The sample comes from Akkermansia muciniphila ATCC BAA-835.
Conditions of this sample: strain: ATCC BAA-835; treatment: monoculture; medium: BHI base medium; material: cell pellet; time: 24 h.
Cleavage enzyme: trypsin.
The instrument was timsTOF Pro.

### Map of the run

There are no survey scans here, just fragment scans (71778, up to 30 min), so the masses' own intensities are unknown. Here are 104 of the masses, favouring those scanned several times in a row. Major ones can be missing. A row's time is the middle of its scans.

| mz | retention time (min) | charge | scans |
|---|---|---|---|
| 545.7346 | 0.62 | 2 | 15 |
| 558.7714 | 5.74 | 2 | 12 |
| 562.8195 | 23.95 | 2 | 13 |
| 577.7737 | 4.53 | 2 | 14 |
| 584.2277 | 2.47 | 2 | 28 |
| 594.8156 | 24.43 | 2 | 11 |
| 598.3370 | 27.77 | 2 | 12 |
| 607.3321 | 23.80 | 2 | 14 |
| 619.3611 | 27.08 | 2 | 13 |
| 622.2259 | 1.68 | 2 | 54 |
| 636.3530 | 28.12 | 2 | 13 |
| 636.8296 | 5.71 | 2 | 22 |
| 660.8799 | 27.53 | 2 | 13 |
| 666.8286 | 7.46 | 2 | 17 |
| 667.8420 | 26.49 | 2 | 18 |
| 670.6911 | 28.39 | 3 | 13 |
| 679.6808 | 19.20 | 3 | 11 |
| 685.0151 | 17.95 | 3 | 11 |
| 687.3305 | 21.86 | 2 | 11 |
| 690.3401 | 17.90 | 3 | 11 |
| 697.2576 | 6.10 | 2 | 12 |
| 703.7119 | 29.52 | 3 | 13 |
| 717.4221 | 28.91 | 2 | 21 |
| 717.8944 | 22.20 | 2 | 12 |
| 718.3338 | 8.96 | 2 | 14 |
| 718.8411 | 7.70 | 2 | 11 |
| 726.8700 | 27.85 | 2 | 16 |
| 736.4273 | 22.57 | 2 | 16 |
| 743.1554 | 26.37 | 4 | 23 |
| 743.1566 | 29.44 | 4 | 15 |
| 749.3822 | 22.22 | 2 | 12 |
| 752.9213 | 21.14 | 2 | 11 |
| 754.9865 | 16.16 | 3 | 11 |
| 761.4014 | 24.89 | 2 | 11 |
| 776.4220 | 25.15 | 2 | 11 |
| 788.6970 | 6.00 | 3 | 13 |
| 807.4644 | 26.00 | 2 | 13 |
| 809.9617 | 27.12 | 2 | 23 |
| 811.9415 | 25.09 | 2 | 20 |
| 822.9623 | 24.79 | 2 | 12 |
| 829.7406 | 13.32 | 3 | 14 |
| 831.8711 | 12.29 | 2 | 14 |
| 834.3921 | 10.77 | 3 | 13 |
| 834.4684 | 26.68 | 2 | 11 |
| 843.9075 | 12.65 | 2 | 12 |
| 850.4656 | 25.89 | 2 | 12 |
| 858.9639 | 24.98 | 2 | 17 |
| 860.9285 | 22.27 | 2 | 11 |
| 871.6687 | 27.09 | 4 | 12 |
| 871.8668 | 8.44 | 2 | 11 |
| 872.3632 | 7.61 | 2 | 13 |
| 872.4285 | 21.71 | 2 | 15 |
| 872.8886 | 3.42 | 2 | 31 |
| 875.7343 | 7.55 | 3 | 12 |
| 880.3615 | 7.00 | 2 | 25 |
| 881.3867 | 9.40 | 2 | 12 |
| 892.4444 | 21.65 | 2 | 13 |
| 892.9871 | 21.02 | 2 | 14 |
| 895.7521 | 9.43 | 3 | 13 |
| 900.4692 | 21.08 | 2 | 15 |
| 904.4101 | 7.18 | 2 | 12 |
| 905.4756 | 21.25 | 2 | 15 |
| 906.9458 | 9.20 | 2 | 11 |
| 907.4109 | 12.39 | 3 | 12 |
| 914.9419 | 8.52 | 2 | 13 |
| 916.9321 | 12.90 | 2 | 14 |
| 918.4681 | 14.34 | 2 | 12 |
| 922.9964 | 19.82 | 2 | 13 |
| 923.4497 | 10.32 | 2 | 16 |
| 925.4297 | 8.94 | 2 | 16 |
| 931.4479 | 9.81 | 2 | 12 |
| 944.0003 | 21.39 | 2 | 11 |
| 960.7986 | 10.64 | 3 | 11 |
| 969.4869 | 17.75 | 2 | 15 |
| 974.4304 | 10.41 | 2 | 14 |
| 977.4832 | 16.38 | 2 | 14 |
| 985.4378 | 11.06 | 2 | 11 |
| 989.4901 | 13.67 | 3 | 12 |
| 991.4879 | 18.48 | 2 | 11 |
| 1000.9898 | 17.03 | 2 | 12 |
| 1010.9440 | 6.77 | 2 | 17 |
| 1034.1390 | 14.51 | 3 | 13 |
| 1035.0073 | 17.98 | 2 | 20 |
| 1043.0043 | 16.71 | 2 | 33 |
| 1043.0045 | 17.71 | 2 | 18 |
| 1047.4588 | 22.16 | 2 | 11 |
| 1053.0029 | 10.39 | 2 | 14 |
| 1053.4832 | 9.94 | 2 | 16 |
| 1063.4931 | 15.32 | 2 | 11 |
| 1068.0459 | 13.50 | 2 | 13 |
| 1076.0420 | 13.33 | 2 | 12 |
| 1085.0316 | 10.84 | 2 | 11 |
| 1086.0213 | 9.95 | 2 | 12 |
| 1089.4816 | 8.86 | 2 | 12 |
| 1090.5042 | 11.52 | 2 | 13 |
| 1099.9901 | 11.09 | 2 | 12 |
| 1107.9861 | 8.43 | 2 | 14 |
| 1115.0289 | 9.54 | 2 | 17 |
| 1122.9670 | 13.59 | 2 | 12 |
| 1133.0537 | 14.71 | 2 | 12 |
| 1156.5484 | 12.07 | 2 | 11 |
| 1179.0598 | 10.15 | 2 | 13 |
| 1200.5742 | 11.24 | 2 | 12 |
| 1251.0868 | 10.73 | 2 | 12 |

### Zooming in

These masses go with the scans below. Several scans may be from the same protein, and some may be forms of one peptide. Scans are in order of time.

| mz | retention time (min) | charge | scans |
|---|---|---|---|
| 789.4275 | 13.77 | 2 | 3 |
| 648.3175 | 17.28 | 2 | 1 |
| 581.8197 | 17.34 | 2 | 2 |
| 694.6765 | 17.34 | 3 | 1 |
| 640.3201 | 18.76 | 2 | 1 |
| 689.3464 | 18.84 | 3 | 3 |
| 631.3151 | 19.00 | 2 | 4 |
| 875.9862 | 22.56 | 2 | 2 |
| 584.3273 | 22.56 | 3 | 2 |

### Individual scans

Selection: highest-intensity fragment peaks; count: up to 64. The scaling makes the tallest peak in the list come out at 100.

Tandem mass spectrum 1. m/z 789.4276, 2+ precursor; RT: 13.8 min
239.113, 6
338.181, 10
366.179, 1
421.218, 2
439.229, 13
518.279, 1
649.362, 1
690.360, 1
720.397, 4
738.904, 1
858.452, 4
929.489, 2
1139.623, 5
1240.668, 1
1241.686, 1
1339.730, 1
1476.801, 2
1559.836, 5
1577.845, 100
Rank 1: THVTPIAPATAEELK (99%)
Protein: Phage holin family protein (Amuc_0163, B2ULW3)
Assignments:
518.279,y4
690.360,y6
858.452,y8
929.489,y9
1139.623,y11
1240.668,y12
1339.730,y13
1476.801,y14
738.904,y14 2+
239.113,b2
338.181,b3
439.229,b4
649.362,b6
720.397,b7
421.218,b4-H2O
1577.845,precursor

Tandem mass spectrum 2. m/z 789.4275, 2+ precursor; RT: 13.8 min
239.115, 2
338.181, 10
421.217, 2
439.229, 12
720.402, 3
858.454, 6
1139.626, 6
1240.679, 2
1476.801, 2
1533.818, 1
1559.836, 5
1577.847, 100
The same precursor as scan 1 and at about the same time. Shared peaks include that scan's b2, b3, b4, b7, y8, y11, y12 and y14.
Rank 1: THVTPIAPATAEELK (90%)
Protein: Phage holin family protein (Amuc_0163, B2ULW3)
Assignments:
858.454,y8
1139.626,y11
1240.679,y12
1476.801,y14
239.115,b2
338.181,b3
439.229,b4
720.402,b7
421.217,b4-H2O
1577.847,precursor

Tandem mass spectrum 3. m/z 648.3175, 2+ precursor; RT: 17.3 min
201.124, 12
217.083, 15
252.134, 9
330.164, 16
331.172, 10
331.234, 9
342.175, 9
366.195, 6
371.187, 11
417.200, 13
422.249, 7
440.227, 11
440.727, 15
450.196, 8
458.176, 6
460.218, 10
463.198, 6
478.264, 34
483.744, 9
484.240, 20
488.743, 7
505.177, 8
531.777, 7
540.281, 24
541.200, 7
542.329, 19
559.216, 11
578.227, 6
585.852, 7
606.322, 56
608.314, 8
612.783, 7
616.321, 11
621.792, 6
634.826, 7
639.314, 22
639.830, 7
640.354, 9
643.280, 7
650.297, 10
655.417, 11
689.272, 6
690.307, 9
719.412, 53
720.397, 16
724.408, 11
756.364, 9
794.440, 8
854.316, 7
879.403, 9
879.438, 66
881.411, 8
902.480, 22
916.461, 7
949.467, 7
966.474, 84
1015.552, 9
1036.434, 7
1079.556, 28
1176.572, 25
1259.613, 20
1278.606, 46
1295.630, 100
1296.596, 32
Rank 1: TDLSC(cam)LQM(ox)ALK (99%)
Protein: Phage holin family protein (Amuc_0163, B2ULW3)
Assignments:
331.234,y3
478.264,y4
606.322,y5
719.412,y6
879.438,y7
440.227,y7 2+
966.474,y8
483.744,y8 2+
1079.556,y9
540.281,y9 2+
217.083,b2
330.164,b3
417.200,b4
690.307,b6
1036.434,b9
542.329,y5-CH4SO
902.480,y8-CH4SO
949.467,y8-NH3
1015.552,y9-CH4SO
531.777,y9-NH3 2+
1176.572,y10-H2O
559.216,b5-H2O
616.321,precursor-CH4SO 2+
639.314,precursor-H2O 2+
1295.630,precursor
201.124,internal LS
460.218,internal LQM(ox)A

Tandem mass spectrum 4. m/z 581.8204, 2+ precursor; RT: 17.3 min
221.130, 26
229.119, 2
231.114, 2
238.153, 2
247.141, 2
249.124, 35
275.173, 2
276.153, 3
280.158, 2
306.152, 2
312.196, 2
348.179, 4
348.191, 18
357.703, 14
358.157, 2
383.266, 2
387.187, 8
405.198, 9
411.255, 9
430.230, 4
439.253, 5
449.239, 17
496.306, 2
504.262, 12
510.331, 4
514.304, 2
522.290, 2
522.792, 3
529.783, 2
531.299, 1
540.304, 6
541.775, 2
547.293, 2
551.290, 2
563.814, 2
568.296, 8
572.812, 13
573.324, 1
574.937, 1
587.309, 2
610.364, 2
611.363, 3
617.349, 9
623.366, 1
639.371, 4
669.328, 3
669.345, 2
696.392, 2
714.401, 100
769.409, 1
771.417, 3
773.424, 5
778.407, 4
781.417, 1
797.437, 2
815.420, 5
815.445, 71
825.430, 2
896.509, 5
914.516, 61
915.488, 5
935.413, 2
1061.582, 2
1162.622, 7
Rank 1: TFVTPLVEEK (65%); else TFVTPIVEEK (30%)
The I/L forms fit the peaks equally well.
Protein: Phage holin family protein (Amuc_0163, B2ULW3)
Assignments (first sequence):
276.153,y2
405.198,y3
504.262,y4
617.349,y5
714.401,y6
357.703,y6 2+
815.445,y7
914.516,y8
1061.582,y9
531.299,y9 2+
249.124,b2
348.191,b3
449.239,b4
387.187,y3-H2O
696.392,y6-H2O
797.437,y7-H2O
896.509,y8-H2O
522.290,y9-H2O 2+
522.792,y9-NH3 2+
231.114,b2-H2O
221.130,a2
572.812,precursor-H2O 2+
229.119,internal VE
247.141,internal FV
358.157,internal VEE
439.253,internal PLVE
568.296,internal PLVEE

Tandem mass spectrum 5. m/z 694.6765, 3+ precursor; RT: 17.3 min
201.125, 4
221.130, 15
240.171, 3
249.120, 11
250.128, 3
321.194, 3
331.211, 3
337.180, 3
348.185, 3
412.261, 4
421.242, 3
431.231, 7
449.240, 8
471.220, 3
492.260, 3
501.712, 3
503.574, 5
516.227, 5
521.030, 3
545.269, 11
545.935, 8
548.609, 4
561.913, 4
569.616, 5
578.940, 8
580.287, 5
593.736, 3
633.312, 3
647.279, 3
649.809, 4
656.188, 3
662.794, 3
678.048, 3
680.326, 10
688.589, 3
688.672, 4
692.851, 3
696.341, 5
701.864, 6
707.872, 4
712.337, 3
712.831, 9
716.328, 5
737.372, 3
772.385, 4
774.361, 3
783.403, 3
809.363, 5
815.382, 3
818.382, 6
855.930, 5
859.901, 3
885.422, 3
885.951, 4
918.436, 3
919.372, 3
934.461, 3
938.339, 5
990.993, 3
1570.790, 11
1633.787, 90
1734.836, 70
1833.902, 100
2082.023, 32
Rank 1: TFVTPLVEEKEEGMAM(ox)VR (90%); else TFVTPLVEEKEEGM(ox)AMVR (5%)
The peaks do not settle the modification site.
Protein: Phage holin family protein (Amuc_0163, B2ULW3)
Assignments (first sequence):
492.260,y4
680.326,y6
809.363,y7
662.794,y11 2+
712.337,y12 2+
1633.787,y14
1734.836,y15
1833.902,y16
990.993,y17 2+
249.120,b2
348.185,b3
449.240,b4
701.864,b12 2+
431.231,b4-H2O
692.851,b12-H2O 2+
221.130,a2
421.242,a4
688.672,precursor-H2O 3+
2082.023,precursor
516.227,internal EEKE

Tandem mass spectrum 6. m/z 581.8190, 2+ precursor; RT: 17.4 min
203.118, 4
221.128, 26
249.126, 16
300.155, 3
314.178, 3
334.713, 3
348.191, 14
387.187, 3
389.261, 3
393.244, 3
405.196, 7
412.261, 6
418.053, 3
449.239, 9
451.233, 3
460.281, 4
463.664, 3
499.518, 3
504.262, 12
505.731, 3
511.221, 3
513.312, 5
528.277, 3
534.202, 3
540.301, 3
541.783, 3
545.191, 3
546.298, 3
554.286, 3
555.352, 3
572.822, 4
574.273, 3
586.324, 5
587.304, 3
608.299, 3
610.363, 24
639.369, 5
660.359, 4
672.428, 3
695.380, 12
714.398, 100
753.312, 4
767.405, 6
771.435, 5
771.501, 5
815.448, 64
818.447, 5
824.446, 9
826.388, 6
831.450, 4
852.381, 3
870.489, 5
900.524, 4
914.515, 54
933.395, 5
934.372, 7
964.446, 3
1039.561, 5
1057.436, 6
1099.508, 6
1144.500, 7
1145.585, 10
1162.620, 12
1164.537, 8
Against scan 5, the neutral mass is about 919.38 Da lighter. The peaks in common include scan 5's b2, b3 and b4. Moved by the same mass: scan 5's y14 to 714.398 (y6 here), y15 to 815.448 (y7 here), y16 to 914.515 (y8 here).
Rank 1: TFVTPLVEEK (65%); else TFVTPIVEEK (30%)
The I/L forms fit the peaks equally well.
Protein: Phage holin family protein (Amuc_0163, B2ULW3)
Assignments (first sequence):
405.196,y3
504.262,y4
714.398,y6
815.448,y7
914.515,y8
249.126,b2
348.191,b3
449.239,b4
546.298,b5
387.187,y3-H2O
528.277,b5-H2O
221.128,a2
572.822,precursor-H2O 2+

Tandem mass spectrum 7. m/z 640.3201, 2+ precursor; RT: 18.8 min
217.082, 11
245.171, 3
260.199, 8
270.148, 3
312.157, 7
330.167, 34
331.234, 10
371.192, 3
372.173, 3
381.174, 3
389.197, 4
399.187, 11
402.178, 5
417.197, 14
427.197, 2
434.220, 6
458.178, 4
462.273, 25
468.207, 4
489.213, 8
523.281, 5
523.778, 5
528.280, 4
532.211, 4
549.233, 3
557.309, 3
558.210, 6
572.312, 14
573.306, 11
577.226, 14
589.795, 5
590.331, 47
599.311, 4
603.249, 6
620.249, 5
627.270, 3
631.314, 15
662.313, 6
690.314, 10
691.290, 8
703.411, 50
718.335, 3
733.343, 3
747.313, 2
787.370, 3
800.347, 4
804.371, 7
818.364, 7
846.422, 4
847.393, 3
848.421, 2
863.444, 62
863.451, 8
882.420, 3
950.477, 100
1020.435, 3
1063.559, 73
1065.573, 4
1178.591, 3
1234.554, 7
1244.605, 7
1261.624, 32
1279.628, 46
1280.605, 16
Against scan 3, the neutral mass is about 15.99 Da lighter. Recurring here: that scan's b2, b3, b4, b6 and y3. Moved by the same mass: that scan's b9 to 1020.435, y4 to 462.273, y5 to 590.331, y6 to 703.411, y7 to 863.451.
Rank 1: TDLSC(cam)LQMALK (99%)
Protein: Phage holin family protein (Amuc_0163, B2ULW3)
Assignments:
260.199,y2
331.234,y3
462.273,y4
590.331,y5
703.411,y6
863.451,y7
950.477,y8
1063.559,y9
1178.591,y10
589.795,y10 2+
217.082,b2
330.167,b3
417.197,b4
577.226,b5
690.314,b6
818.364,b7
1020.435,b9
573.306,y5-NH3
846.422,y7-NH3
523.281,y9-H2O 2+
523.778,y9-NH3 2+
312.157,b3-H2O
399.187,b4-H2O
800.347,b7-H2O
549.233,a5
662.313,a6
631.314,precursor-H2O 2+
1279.628,precursor
402.178,internal C(cam)LQ
489.213,internal SC(cam)LQ

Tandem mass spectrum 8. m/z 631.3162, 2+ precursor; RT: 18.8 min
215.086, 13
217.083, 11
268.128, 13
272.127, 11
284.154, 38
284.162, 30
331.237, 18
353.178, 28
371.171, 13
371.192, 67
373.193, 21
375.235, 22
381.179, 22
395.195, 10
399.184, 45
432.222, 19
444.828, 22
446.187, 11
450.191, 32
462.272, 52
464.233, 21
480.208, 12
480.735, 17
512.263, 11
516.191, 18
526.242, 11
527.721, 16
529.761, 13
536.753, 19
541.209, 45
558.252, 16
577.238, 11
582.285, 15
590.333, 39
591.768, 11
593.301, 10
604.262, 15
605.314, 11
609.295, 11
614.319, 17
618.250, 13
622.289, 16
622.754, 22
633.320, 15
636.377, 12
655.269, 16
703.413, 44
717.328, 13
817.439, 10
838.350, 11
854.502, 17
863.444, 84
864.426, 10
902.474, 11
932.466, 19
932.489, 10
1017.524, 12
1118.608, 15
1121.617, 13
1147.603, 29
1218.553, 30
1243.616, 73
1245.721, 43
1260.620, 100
Compared with scan 7, the neutral mass is about 18.01 Da lighter. Recurring here: that scan's b2, y3, y4, y5, y6 and y7. Shifted by that mass: that scan's b4 to 399.184, y8 to 932.466.
Rank 1: TDLS(-h2o)C(cam)LQMALK (85%); else another sequence or form (15%)
Protein: Phage holin family protein (Amuc_0163, B2ULW3)
Assignments:
331.237,y3
462.272,y4
590.333,y5
703.413,y6
863.444,y7
432.222,y7 2+
932.466,y8
217.083,b2
399.184,b4
381.179,b4-H2O
541.209,b5-H2O
371.192,a4

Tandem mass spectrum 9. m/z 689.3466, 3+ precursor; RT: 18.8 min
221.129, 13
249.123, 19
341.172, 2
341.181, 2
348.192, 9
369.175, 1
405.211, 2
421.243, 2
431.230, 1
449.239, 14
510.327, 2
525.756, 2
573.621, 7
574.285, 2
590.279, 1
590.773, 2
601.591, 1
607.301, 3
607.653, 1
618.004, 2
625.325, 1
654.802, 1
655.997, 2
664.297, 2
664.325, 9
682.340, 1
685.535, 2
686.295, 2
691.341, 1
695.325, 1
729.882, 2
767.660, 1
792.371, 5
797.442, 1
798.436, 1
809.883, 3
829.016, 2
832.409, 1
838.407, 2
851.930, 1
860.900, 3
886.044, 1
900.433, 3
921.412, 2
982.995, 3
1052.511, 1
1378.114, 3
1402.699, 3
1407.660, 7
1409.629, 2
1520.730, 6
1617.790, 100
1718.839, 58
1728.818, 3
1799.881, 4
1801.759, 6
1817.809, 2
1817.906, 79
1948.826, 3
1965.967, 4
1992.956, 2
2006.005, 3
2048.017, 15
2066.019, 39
Against scan 5, the neutral mass is about 15.99 Da lighter. Shared peaks include that scan's b2, b3 and b4. Moved by the same mass, divided by the ion's charge: that scan's y6 to 664.325, y11 2+ to 654.802, y14 to 1617.790, y15 to 1718.839, y16 to 1817.906.
Rank 1: TFVTPLVEEKEEGMAMVR (99%)
Protein: Phage holin family protein (Amuc_0163, B2ULW3)
Assignments:
607.301,y5
664.325,y6
525.756,y9 2+
590.279,y10 2+
654.802,y11 2+
1407.660,y12
1520.730,y13
1617.790,y14
1718.839,y15
573.621,y15 3+
1817.906,y16
982.995,y17 2+
249.123,b2
348.192,b3
449.239,b4
1402.699,b12
695.325,y12-H2O 2+
1799.881,y16-H2O
431.230,b4-H2O
221.129,a2
421.243,a4
2066.019,precursor

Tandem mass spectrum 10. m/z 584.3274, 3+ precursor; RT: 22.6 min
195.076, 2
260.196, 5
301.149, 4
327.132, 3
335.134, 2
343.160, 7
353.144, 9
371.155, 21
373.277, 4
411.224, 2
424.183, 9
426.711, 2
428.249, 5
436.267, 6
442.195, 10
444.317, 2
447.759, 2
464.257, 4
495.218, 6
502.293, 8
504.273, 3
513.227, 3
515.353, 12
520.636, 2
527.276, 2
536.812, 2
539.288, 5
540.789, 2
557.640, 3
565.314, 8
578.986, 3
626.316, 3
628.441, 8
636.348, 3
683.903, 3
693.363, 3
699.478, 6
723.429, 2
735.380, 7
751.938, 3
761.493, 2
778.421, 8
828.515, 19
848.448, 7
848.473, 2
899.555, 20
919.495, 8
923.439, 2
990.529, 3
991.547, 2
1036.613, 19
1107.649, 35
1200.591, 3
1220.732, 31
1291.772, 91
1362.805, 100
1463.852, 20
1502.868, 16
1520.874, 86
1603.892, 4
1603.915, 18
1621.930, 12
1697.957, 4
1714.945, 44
Rank 1: ETGTAALAHAEALAALLK (99%)
Protein: Phage holin family protein (Amuc_0163, B2ULW3)
Assignments:
260.196,y2
373.277,y3
444.317,y4
515.353,y5
628.441,y6
699.478,y7
828.515,y8
899.555,y9
1036.613,y10
1107.649,y11
1220.732,y12
1291.772,y13
1362.805,y14
1463.852,y15
1520.874,y16
1621.930,y17
426.711,b9 2+
723.429,y15-H2O 2+
1502.868,y16-H2O
751.938,y16-H2O 2+
1603.915,y17-H2O
371.155,b4-H2O
442.195,b5-H2O
513.227,b6-H2O
626.316,b7-H2O
301.149,internal GTAA

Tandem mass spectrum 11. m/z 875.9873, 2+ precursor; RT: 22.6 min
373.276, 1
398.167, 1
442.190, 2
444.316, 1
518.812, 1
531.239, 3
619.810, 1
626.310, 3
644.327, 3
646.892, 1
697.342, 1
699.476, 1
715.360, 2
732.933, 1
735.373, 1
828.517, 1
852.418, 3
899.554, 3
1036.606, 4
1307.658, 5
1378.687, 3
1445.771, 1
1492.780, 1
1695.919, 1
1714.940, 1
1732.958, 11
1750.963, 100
Same neutral mass as scan 10, at another charge and at about the same time. Shared peaks include scan 10's y3, y4, y7, y8, y9 and y10.
Rank 1: ETGTAALAHAEALAALLK (90%)
Protein: Phage holin family protein (Amuc_0163, B2ULW3)
Assignments:
373.276,y3
444.316,y4
699.476,y7
828.517,y8
899.554,y9
1036.606,y10
518.812,y10 2+
531.239,b6
644.327,b7
715.360,b8
852.418,b9
1307.658,b14
1378.687,b15
442.190,b5-H2O
626.310,b7-H2O
697.342,b8-H2O
1750.963,precursor

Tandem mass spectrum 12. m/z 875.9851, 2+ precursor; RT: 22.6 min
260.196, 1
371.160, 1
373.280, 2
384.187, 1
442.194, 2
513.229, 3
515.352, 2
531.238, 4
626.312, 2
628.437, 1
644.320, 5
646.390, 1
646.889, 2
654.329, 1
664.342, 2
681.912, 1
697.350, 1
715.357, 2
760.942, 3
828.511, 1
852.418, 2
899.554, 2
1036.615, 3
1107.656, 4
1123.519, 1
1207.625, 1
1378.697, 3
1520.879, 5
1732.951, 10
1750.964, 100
The same precursor as scan 11 and at about the same time. Shared peaks include that scan's b7, b8, b9, b15, y3, y8, y9 and y10.
Rank 1: ETGTAALAHAEALAALLK (99%)
Protein: Phage holin family protein (Amuc_0163, B2ULW3)
Assignments:
260.196,y2
373.280,y3
515.352,y5
628.437,y6
828.511,y8
899.554,y9
1036.615,y10
1107.656,y11
646.390,y13 2+
681.912,y14 2+
1520.879,y16
760.942,y16 2+
531.238,b6
644.320,b7
715.357,b8
852.418,b9
1123.519,b12
654.329,b14 2+
1378.697,b15
371.160,b4-H2O
442.194,b5-H2O
513.229,b6-H2O
626.312,b7-H2O
697.350,b8-H2O
1750.964,precursor
646.889,y13 2+ iso1

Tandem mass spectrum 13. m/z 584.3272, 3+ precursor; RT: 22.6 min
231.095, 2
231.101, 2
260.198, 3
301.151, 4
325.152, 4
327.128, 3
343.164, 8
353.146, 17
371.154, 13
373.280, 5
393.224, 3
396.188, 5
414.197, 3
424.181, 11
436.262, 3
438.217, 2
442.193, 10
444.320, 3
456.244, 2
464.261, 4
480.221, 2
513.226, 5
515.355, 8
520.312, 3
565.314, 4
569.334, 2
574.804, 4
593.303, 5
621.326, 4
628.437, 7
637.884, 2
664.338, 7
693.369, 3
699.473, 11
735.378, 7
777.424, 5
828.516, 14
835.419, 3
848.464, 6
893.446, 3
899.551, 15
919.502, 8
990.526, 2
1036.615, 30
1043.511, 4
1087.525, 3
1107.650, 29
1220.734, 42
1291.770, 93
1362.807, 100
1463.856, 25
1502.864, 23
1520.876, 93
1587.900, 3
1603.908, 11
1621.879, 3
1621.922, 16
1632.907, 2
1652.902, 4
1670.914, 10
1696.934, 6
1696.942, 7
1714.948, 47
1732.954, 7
The same neutral mass as scan 11, at another charge and at about the same time. Recurring here: that scan's y3, y4, y7, y8, y9 and y10.
Rank 1: ETGTAALAHAEALAALLK (99%)
Protein: Phage holin family protein (Amuc_0163, B2ULW3)
Assignments:
260.198,y2
373.280,y3
444.320,y4
515.355,y5
628.437,y6
699.473,y7
828.516,y8
899.551,y9
1036.615,y10
1107.650,y11
1220.734,y12
1291.770,y13
1362.807,y14
1463.856,y15
1520.876,y16
1621.922,y17
231.095,b2
1502.864,y16-H2O
1603.908,y17-H2O
371.154,b4-H2O
442.193,b5-H2O
513.226,b6-H2O
301.151,internal GTAA
393.224,internal ALAH

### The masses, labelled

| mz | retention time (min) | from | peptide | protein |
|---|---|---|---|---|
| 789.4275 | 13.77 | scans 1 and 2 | THVTPIAPATAEELK | Phage holin family protein (B2ULW3) |
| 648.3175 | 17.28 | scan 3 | TDLSC(cam)LQM(ox)ALK | Phage holin family protein (B2ULW3) |
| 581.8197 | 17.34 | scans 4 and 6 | TFVTPLVEEK (I or L uncertain) | Phage holin family protein (B2ULW3) |
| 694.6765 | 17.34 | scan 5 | TFVTPLVEEKEEGMAM(ox)VR (site uncertain) | Phage holin family protein (B2ULW3) |
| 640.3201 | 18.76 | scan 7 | TDLSC(cam)LQMALK | Phage holin family protein (B2ULW3) |
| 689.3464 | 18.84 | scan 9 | TFVTPLVEEKEEGMAMVR | Phage holin family protein (B2ULW3) |
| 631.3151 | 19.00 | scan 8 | TDLS(-h2o)C(cam)LQMALK | Phage holin family protein (B2ULW3) |
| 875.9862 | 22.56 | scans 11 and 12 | ETGTAALAHAEALAALLK | Phage holin family protein (B2ULW3) |
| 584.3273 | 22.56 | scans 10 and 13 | ETGTAALAHAEALAALLK | Phage holin family protein (B2ULW3) |

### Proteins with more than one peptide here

- Scans 1, 2, 3, 4, 5, 6, 7, 8, 9, 10, 11, 12 and 13: 5 peptides of Phage holin family protein (Amuc_0163, B2ULW3). These scans cover residues 10-27, 31-48 and 118-143 of its 148 residues.